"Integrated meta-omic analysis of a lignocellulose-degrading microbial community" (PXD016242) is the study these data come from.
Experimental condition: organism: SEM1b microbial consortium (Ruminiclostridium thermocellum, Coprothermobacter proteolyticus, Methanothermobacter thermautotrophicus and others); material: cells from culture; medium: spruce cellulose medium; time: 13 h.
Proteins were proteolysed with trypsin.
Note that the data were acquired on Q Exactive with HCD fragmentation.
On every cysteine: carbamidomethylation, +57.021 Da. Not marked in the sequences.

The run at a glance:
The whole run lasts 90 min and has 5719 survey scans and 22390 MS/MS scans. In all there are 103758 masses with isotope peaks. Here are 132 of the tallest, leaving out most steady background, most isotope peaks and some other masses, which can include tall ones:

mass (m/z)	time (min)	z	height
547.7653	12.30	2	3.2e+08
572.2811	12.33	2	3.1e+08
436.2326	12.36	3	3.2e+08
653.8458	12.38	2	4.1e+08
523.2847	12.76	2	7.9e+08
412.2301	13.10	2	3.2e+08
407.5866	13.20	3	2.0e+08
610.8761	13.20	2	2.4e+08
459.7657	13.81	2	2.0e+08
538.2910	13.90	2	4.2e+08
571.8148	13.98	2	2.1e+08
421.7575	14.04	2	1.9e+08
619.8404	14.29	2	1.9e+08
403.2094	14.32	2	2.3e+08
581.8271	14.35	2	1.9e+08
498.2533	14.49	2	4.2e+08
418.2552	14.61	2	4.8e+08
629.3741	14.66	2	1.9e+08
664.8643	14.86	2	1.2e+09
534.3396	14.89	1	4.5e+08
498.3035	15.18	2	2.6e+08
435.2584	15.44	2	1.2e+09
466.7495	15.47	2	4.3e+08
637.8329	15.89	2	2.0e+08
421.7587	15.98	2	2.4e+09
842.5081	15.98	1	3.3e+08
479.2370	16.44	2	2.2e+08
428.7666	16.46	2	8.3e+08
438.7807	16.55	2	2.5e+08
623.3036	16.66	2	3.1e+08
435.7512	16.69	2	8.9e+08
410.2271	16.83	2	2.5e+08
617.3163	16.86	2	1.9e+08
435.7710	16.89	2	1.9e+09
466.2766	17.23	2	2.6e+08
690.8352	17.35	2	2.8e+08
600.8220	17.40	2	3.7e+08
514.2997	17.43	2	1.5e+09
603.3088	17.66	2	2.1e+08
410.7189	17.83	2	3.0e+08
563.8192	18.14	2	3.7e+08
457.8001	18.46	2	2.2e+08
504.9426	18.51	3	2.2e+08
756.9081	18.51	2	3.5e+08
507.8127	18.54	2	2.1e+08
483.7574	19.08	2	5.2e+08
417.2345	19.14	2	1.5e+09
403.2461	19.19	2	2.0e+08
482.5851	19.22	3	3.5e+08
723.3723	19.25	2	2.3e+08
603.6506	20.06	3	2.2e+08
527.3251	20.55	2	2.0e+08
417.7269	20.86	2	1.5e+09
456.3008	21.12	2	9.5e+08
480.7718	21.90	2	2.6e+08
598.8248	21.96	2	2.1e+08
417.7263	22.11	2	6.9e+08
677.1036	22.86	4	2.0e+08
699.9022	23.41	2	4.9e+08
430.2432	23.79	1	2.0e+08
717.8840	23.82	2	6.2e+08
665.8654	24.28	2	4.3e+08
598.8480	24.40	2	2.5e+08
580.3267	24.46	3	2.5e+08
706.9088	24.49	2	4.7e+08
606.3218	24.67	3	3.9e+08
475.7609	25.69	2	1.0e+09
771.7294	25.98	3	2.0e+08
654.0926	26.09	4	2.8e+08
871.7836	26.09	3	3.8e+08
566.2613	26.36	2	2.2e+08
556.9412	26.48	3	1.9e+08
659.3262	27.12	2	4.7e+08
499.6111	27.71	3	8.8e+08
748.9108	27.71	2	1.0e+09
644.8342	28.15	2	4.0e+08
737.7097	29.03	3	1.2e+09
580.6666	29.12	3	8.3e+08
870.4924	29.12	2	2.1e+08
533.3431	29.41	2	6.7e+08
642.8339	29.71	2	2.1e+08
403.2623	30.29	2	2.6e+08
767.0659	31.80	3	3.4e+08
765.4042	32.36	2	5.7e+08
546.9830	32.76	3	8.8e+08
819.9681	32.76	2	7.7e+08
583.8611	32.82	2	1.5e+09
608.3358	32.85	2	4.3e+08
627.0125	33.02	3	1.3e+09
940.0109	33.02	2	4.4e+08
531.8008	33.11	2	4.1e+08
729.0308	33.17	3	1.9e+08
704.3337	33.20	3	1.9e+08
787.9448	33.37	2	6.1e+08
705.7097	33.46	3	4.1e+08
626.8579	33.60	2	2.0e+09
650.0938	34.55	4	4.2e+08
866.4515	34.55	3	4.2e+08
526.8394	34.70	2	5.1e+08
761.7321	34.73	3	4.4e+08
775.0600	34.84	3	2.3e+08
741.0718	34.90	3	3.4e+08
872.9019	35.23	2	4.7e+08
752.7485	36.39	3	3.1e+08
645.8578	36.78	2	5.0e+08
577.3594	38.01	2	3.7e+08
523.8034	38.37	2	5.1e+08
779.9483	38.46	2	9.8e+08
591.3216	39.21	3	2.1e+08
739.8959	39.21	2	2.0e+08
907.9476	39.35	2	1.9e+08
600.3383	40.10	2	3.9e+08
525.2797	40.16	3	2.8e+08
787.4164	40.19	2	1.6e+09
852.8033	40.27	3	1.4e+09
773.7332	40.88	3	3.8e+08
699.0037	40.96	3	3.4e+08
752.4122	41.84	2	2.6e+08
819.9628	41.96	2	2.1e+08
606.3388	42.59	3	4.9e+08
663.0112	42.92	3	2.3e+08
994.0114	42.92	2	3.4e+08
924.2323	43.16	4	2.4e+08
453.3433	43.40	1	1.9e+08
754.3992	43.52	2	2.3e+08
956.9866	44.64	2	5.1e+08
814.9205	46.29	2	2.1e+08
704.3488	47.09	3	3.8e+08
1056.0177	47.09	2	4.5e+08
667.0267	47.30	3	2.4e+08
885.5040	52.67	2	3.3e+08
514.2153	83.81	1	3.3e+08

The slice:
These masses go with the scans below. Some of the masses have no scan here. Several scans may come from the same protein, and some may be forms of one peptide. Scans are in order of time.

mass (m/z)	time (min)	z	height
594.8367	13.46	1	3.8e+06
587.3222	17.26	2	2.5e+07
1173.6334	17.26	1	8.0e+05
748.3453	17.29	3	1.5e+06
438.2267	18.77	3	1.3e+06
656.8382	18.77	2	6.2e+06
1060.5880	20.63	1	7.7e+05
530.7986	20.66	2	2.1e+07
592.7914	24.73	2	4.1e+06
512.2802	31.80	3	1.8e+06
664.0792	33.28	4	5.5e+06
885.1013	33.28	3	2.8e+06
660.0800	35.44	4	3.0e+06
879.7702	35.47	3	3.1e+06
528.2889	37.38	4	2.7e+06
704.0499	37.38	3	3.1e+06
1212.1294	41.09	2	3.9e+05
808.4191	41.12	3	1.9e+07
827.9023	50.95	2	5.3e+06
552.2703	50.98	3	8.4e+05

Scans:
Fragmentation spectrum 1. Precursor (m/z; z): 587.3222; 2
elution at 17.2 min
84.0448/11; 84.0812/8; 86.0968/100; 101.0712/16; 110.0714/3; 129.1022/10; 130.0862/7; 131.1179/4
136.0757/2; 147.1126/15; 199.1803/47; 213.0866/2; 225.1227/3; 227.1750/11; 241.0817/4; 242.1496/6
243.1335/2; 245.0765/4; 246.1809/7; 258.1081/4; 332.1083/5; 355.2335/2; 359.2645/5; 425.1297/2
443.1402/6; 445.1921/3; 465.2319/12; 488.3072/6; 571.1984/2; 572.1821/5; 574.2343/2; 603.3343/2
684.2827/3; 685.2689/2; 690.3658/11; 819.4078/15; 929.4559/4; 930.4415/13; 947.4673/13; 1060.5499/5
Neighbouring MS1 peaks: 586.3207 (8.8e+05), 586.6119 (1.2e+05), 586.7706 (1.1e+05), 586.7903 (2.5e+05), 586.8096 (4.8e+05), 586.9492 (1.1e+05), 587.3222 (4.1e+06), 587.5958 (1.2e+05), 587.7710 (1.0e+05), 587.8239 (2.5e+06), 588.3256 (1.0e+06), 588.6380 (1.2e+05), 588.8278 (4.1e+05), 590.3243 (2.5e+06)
Peak assignments: immonium L/I 86.0968, a2 199.1803, immonium Q 101.0712, y1 147.1126, y7 819.4078, y8 947.4673, y8-NH3 930.4415, y8-H2O 2+ 465.2319, b2 227.1750, y6 690.3658, immonium E-H2O 84.0448, y1-H2O 129.1022, immonium K-NH3 84.0812, y2 246.1809, y1-NH3 130.0862, internal-LQ 242.1496, y4 488.3072, internal-ESD 332.1083, y9 1060.5499, y3 359.2645, internal-QE 258.1081, internal-DE 245.0765, y8-H2O 929.4559, internal-SDEL 445.1921, internal-EL-H2O 225.1227, y5 603.3343, internal-EL 243.1335, b3 355.2335
Peptide call: ILQESDELVK
Est. probability: 99%
Protein: 8-amino-7-oxononanoate synthase (COPRO5265_1289, B5Y9Z4, Coprothermobacter proteolyticus)

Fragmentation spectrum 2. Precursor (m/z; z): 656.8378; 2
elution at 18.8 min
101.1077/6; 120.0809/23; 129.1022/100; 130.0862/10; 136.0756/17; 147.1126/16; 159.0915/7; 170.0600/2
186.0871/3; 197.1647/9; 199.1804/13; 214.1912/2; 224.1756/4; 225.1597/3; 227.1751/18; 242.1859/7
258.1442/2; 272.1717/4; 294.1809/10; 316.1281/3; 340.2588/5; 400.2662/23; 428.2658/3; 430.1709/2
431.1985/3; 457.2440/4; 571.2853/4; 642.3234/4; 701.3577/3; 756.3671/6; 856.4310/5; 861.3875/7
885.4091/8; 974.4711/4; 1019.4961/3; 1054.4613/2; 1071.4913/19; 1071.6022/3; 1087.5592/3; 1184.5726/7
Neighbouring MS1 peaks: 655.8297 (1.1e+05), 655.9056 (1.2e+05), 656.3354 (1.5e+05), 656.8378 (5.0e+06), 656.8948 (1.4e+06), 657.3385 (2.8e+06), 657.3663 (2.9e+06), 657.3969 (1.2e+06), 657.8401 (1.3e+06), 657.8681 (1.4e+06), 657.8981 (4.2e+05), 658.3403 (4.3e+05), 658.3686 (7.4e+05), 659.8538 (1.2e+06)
Peak assignments: y1-H2O 129.1022, a3 400.2662, immonium F 120.0809, y8 1071.4913, immonium Y 136.0756, y1 147.1126, y1-NH3 130.0862, y2 294.1809, y7 885.4091, b2 242.1859, immonium W 159.0915, y9 1184.5726, y6 756.3671, a1 101.1077, b7 856.4310, y3 457.2440, b2-H2O 224.1756, y4 571.2853, y5 642.3234, b2-NH3 225.1597, internal-NA 186.0871, b3 428.2658, b8 1019.4961, internal-WE 316.1281, y8-NH3 1054.4613, a2 214.1912, internal-WEN 430.1709
Peptide call: KLWENANYFK
Est. probability: 99%
Protein: 8-amino-7-oxononanoate synthase (COPRO5265_1289, B5Y9Z4, Coprothermobacter proteolyticus)
Probable co-eluting peptide: LLLICGEDPRK/2 at m/z 657.37, with b2 227.1751, b3 340.2588, y6 701.3577, y7 861.3875, y8 974.4711, y9 1087.5592

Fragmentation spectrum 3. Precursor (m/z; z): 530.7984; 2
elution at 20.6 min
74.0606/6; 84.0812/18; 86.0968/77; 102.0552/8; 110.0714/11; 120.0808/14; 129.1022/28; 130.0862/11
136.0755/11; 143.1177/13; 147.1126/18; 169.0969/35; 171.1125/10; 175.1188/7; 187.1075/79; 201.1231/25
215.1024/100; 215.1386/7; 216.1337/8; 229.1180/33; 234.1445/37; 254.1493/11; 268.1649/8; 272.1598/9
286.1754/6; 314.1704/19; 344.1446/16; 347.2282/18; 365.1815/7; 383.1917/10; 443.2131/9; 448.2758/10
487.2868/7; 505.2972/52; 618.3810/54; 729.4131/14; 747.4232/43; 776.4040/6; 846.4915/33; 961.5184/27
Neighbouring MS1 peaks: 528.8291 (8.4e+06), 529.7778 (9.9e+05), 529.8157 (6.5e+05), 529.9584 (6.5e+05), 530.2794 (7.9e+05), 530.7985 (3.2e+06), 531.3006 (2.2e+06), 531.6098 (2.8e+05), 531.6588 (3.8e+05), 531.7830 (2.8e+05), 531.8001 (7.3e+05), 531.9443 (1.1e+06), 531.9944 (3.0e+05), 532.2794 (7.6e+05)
Peak assignments: b2 215.1024, a2 187.1075, immonium L/I 86.0968, y6 618.3810, y5 505.2972, y7 747.4232, y2 234.1445, y8 846.4915, internal-VE 229.1180, y1-H2O 129.1022, y9 961.5184, internal-LS 201.1231, b3 314.1704, y1 147.1126, y3 347.2282, immonium K-NH3 84.0812, internal-DVE 344.1446, y7-H2O 729.4131, internal-IG-CO 143.1177, y1-NH3 130.0862, internal-IGT-H2O 254.1493, internal-IG 171.1125, y4 448.2758, internal-IGT 272.1598, b4 443.2131, immonium E 102.0552, y2-H2O 216.1337, y5-H2O 487.2868, internal-TL 215.1386, immonium T 74.0606, a3 286.1754
Peptide call: VDVEIGTLSK
Est. probability: 99%
Protein: 8-amino-7-oxononanoate synthase (COPRO5265_1289, B5Y9Z4, Coprothermobacter proteolyticus)

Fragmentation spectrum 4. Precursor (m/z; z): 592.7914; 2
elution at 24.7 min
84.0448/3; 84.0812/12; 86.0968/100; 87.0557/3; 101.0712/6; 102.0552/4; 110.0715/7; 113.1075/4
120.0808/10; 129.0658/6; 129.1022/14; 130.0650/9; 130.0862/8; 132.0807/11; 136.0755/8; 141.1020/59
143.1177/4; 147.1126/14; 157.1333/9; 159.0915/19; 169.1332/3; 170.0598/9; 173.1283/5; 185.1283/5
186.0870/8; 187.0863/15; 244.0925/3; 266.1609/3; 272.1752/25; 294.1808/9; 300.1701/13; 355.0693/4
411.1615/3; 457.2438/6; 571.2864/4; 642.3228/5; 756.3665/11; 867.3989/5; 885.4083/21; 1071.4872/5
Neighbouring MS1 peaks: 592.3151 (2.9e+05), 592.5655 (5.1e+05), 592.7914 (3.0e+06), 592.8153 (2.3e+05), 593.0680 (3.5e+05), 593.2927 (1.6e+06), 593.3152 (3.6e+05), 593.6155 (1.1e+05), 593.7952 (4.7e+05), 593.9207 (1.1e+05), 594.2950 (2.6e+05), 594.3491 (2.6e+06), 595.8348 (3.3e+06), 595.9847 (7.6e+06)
Compared with scan 2, this peptide measures about 128.09 Da lighter. Recurring here: that scan's y1, y2, y3, y4, y5, y6, y7 and y8. Shifted by that mass: that scan's b3 to 300.1701 (b2 here).
Peak assignments: immonium L/I 86.0968, a2 272.1752, y7 885.4083, immonium W 159.0915, y1-H2O 129.1022, y1 147.1126, b2 300.1701, immonium K-NH3 84.0812, y6 756.3665, immonium F 120.0808, y2 294.1808, immonium Y 136.0755, internal-NA 186.0870, y1-NH3 130.0862, y3 457.2438, y7-H2O 867.3989, y5 642.3228, y8 1071.4872, immonium E 102.0552, y4 571.2864, immonium E-H2O 84.0448, immonium N 87.0557, internal-EN 244.0925
Peptide call: LWENANYFK
Est. probability: 99%
Protein: 8-amino-7-oxononanoate synthase (COPRO5265_1289, B5Y9Z4, Coprothermobacter proteolyticus)

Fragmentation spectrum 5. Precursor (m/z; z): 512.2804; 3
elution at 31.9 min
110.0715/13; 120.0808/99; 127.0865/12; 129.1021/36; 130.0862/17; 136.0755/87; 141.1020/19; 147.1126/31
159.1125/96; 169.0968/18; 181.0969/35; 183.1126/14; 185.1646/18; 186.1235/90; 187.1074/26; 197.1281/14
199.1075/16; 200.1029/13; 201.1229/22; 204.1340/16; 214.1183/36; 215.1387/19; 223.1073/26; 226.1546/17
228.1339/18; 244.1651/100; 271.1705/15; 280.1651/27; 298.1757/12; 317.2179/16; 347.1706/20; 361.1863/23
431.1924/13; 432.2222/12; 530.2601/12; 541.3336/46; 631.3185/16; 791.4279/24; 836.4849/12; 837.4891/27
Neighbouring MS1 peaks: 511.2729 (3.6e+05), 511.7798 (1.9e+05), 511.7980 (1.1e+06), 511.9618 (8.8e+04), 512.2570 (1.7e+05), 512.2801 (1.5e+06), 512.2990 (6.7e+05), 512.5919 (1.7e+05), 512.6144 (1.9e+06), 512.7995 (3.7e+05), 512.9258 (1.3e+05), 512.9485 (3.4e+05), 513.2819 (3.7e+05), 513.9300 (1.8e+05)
Peak assignments: y2 244.1651, immonium F 120.0808, a2 186.1235, immonium Y 136.0755, y5 541.3336, y1-H2O 129.1021, b2 214.1183, internal-PT-H2O 181.0969, y1 147.1126, internal-PTV-H2O 280.1651, y7 791.4279, b3 361.1863, internal-IS 201.1229, internal-FAQ 347.1706, y2-H2O 226.1546, y1-NH3 130.0862, internal-PT 199.1075, b6 631.3185, y5 2+ 271.1705, internal-VP 197.1281, internal-IS-H2O 183.1126, internal-AQ 200.1029, b4 432.2222, internal-PTV 298.1757
Peptide call: NVFAQAISYPTVPK
Est. probability: 99%
Protein: 8-amino-7-oxononanoate synthase (COPRO5265_1289, B5Y9Z4, Coprothermobacter proteolyticus)

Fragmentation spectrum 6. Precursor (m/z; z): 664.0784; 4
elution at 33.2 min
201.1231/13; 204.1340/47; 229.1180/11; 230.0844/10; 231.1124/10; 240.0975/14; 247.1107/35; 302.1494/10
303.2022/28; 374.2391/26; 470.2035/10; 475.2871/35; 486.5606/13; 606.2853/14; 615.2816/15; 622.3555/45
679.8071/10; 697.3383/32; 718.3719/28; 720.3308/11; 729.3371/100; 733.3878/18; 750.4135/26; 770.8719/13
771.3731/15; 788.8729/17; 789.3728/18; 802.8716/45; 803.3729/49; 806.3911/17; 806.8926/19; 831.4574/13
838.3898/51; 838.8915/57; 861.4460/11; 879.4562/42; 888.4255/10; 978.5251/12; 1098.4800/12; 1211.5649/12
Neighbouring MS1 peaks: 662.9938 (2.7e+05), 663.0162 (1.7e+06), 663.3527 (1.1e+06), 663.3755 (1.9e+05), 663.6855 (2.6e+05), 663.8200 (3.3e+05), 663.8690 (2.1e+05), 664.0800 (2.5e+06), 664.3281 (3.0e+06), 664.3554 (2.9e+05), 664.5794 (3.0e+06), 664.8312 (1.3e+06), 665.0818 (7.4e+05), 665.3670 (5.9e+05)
Peak assignments: b13 2+ 729.3371, b15 2+ 13C 838.8915, b15 2+ 838.3898, b14 2+ 13C 803.3729, y2 204.1340, y6 622.3555, b14 2+ 802.8716, y8 879.4562, y5 475.2871, b2 247.1107, y3 303.2022, y4 374.2391, y7 750.4135, y7-NH3 733.3878, b11 2+ 615.2816, internal-IS 201.1231, b13 3+ 486.5606, y9 978.5251, y8-H2O 861.4460, internal-DL 229.1180, b13-H2O 2+ 720.3308
Peptide call: VM(ox)ISATHSRDDLDFAVEQFTAVGK
Est. probability: 99%
Protein: 8-amino-7-oxononanoate synthase (COPRO5265_1289, B5Y9Z4, Coprothermobacter proteolyticus)

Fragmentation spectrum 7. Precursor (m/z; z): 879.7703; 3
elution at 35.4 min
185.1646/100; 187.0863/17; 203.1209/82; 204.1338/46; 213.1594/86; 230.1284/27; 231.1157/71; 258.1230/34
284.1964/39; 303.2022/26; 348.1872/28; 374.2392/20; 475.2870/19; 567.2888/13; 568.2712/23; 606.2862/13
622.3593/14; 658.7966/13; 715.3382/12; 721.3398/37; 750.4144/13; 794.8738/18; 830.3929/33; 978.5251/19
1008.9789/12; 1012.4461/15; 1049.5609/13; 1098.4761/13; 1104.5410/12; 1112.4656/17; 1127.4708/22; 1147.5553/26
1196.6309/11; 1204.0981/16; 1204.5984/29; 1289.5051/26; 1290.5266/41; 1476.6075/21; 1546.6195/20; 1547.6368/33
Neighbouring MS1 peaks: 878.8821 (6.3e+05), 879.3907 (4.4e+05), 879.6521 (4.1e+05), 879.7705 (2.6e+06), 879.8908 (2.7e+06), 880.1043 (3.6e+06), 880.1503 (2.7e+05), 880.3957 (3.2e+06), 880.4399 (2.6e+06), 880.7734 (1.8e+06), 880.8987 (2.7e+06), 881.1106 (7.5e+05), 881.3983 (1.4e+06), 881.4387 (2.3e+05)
Relative to scan 6, the neutral mass is about 16.00 Da lighter. Shared peaks include scan 6's y2, y3, y4, y5, y6, y7 and y9. Shifted by that mass, divided by the ion's charge: that scan's b2 to 231.1157, b13 2+ to 721.3398, b14 2+ to 794.8738, b15 2+ to 830.3929.
Peak assignments: a2 203.1209, b2 231.1157, y2 204.1338, b13 2+ 721.3398, b15 2+ 830.3929, y22 2+ 13C 1204.5984, y3 303.2022, y21 2+ 1147.5553, y4 374.2392, y9 978.5251, y5 475.2870, b14 2+ 794.8738, y22 2+ 1204.0981, y6 622.3593, y7 750.4144, y10 1049.5609, y11 1196.6309
Peptide call: VMISATHSRDDLDFAVEQFTAVGK
Est. probability: 90%
Protein: 8-amino-7-oxononanoate synthase (COPRO5265_1289, B5Y9Z4, Coprothermobacter proteolyticus)

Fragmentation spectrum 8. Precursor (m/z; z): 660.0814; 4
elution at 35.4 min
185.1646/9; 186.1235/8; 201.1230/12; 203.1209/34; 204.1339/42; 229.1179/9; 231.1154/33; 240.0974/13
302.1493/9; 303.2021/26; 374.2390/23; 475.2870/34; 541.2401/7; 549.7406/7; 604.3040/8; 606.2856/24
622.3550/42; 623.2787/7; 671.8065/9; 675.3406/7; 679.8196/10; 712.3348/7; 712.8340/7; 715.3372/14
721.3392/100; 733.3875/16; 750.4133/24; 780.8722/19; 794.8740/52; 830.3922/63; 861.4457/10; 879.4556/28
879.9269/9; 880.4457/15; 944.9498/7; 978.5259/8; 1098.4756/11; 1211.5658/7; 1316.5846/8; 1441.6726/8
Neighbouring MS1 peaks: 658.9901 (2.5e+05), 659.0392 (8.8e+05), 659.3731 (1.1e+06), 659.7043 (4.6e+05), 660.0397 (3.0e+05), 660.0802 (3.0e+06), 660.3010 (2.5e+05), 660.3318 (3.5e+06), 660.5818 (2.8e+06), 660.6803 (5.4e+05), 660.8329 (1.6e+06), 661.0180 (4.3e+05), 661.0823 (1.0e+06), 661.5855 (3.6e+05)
Same neutral mass as scan 7, at another charge and at about the same time. Shared peaks include scan 7's b15 2+, y2, y3, y4, y5, y6, y7 and y9.
Peak assignments: b13 2+ 721.3392, b15 2+ 830.3922, b14 2+ 794.8740, y6 622.3550, y2 204.1339, a2 203.1209, y5 475.2870, b2 231.1154, y8 879.4556, y3 303.2021, y7 750.4133, y4 374.2390, y7-NH3 733.3875, internal-IS 201.1230, y8-H2O 861.4457, b16 2+ 879.9269, internal-DL 229.1179, b13 1441.6726, y16 3+ 604.3040, y2-H2O 186.1235, y9 978.5259, b13-H2O 2+ 13C 712.8340, b13-H2O 2+ 712.3348
Peptide call: VMISATHSRDDLDFAVEQFTAVGK
Est. probability: 99%
Protein: 8-amino-7-oxononanoate synthase (COPRO5265_1289, B5Y9Z4, Coprothermobacter proteolyticus)

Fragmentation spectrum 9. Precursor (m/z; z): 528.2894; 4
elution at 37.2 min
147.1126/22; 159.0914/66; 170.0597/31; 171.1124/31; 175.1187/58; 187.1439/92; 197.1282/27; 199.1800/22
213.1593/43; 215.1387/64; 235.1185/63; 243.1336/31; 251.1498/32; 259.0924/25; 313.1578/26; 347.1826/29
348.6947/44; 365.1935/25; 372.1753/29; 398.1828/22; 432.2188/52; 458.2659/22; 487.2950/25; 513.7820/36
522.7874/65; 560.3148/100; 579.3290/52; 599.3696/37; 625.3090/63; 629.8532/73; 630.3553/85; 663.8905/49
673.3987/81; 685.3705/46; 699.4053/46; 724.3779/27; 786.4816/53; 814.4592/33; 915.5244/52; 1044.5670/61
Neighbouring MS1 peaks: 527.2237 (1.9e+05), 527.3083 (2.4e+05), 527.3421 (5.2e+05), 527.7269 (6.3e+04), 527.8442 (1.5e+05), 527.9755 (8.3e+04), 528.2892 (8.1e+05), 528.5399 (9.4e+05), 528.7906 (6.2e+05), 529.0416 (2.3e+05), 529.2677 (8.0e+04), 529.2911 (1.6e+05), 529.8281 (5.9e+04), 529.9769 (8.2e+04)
Peak assignments: y4 560.3148, internal-TL-CO 187.1439, y10 2+ 13C 630.3553, y5 673.3987, y10 2+ 629.8532, y8 2+ 522.7874, internal-TL 215.1387, internal-PH 235.1185, b5 625.3090, y8 1044.5670, y1 175.1187, y6 786.4816, y3 432.2188, y7 915.5244, y9 2+ 579.3290, y11-NH3 2+ 685.3705, y8-H2O 2+ 513.7820, internal-HL 251.1498, internal-LE 243.1336, internal-LEE 372.1753, internal-TL-H2O 197.1282, b6 724.3779, b5 2+ 313.1578, internal-EE 259.0924, internal-HLN 365.1935, b3 398.1828, y7 2+ 458.2659
Peptide call: YPHLNVQTLEELLKQER
Est. probability: 99%
Protein: 8-amino-7-oxononanoate synthase (COPRO5265_1289, B5Y9Z4, Coprothermobacter proteolyticus)

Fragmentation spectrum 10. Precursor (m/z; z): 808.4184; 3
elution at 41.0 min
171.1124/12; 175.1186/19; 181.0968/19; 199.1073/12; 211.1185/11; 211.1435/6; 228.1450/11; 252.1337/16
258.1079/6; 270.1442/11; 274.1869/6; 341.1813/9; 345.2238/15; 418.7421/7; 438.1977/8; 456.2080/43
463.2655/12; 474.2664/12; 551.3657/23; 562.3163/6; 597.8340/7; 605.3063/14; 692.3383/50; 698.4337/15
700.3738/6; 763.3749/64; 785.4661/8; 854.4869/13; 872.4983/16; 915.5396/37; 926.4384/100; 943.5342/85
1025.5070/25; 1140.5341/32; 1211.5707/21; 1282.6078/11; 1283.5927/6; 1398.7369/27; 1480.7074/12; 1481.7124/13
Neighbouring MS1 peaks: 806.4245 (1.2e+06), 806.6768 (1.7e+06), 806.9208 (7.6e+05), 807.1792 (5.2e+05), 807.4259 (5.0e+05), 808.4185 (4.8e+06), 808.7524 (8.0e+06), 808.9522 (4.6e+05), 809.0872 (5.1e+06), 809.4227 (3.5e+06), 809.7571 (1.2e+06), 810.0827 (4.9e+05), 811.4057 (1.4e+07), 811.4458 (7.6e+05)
Peak assignments: y8 926.4384, b9 943.5342, y7 763.3749, y6 692.3383, internal-PTAAD 456.2080, a9 915.5396, y10 1140.5341, b14 1398.7369, y9 1025.5070, b5 551.3657, y11 1211.5707, y1 175.1186, internal-PT-H2O 181.0968, internal-APT-H2O 252.1337, b8 872.4983, y3 345.2238, b6 698.4337, y5 605.3063, b8-H2O 854.4869, y14 13C 1481.7124, y14 1480.7074, y4 474.2664, internal-AV 171.1124, internal-PT 199.1073, b9-H2O 2+ 463.2655, internal-APT 270.1442, b2-NH3 211.1185, y12 1282.6078, b2 228.1450, internal-APTA 341.1813, b7 785.4661, b12-H2O 2+ 597.8340, y2 274.1869, b11-H2O 2+ 562.3163, internal-PL 211.1435, internal-AAD 258.1079
Peptide call: ARPLLFSSAPTAADVYASMEAVR
Est. probability: 99%
Protein: 8-amino-7-oxononanoate synthase (COPRO5265_1289, B5Y9Z4, Coprothermobacter proteolyticus)

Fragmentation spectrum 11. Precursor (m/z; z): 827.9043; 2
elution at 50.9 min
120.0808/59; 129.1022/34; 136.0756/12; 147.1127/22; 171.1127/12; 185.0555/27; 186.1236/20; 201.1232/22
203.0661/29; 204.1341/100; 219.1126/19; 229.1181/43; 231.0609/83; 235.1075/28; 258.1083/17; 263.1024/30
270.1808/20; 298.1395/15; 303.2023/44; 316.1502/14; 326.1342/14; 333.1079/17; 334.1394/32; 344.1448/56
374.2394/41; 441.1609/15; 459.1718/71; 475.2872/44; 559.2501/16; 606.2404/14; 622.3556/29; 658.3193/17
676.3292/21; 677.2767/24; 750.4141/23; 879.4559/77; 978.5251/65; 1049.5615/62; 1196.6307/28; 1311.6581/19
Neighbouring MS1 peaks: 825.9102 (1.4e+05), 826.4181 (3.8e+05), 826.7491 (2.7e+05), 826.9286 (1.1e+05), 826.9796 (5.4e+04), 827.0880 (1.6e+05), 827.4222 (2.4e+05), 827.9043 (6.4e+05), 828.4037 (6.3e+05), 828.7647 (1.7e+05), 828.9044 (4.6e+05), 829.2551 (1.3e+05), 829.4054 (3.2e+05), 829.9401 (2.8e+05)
Relative to scan 7, the neutral mass is about 982.50 Da lighter. The peaks in common include that scan's y3, y4, y5, y6, y7, y9, y10 and y11.
Peak assignments: y2 204.1341, b2 231.0609, y8 879.4559, b4 459.1718, y9 978.5251, y10 1049.5615, immonium F 120.0808, b3 344.1448, y5 475.2872, y3 303.2023, internal-DL 229.1181, y4 374.2394, y1-H2O 129.1022, internal-DFA 334.1394, internal-DF 263.1024, a2 203.0661, y6 622.3556, internal-DF-CO 235.1075, y11 1196.6307, b6 677.2767, y7 750.4141, internal-DL-CO 201.1232, y1 147.1127, y2-H2O 186.1236, internal-FA 219.1126, y12 1311.6581, internal-EQ 258.1083, b4-H2O 441.1609, b5 606.2404, b3-H2O 326.1342, a3 316.1502, internal-AV 171.1127
Peptide call: DDLDFAVEQFTAVGK
Est. probability: 99%
Protein: 8-amino-7-oxononanoate synthase (COPRO5265_1289, B5Y9Z4, Coprothermobacter proteolyticus)

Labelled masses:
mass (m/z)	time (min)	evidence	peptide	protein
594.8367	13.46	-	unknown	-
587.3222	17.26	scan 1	ILQESDELVK	COPRO5265_1289
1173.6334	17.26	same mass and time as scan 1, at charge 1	ILQESDELVK	COPRO5265_1289
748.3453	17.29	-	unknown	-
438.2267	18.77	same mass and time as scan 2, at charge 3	KLWENANYFK	COPRO5265_1289
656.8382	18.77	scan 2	KLWENANYFK	COPRO5265_1289
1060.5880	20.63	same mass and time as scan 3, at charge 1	VDVEIGTLSK	COPRO5265_1289
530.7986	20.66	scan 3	VDVEIGTLSK	COPRO5265_1289
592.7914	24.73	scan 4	LWENANYFK	COPRO5265_1289
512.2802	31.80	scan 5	NVFAQAISYPTVPK	COPRO5265_1289
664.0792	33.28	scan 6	VM(ox)ISATHSRDDLDFAVEQFTAVGK	COPRO5265_1289
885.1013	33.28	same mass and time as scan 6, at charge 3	VM(ox)ISATHSRDDLDFAVEQFTAVGK	COPRO5265_1289
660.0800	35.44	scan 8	VMISATHSRDDLDFAVEQFTAVGK	COPRO5265_1289
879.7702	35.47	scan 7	VMISATHSRDDLDFAVEQFTAVGK	COPRO5265_1289
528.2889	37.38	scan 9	YPHLNVQTLEELLKQER	COPRO5265_1289
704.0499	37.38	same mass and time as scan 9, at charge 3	YPHLNVQTLEELLKQER	COPRO5265_1289
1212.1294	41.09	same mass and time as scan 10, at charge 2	ARPLLFSSAPTAADVYASMEAVR	COPRO5265_1289
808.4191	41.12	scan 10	ARPLLFSSAPTAADVYASMEAVR	COPRO5265_1289
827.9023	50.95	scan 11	DDLDFAVEQFTAVGK	COPRO5265_1289
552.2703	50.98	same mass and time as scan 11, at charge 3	DDLDFAVEQFTAVGK	COPRO5265_1289

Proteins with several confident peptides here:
- Scans 1, 2, 3, 4, 5, 6, 7, 8, 9, 10 and 11: 9 peptides of 8-amino-7-oxononanoate synthase (COPRO5265_1289, B5Y9Z4, Coprothermobacter proteolyticus). These scans cover residues 149-165, 230-239, 262-304, 343-356 and 363-386 of its 393 residues.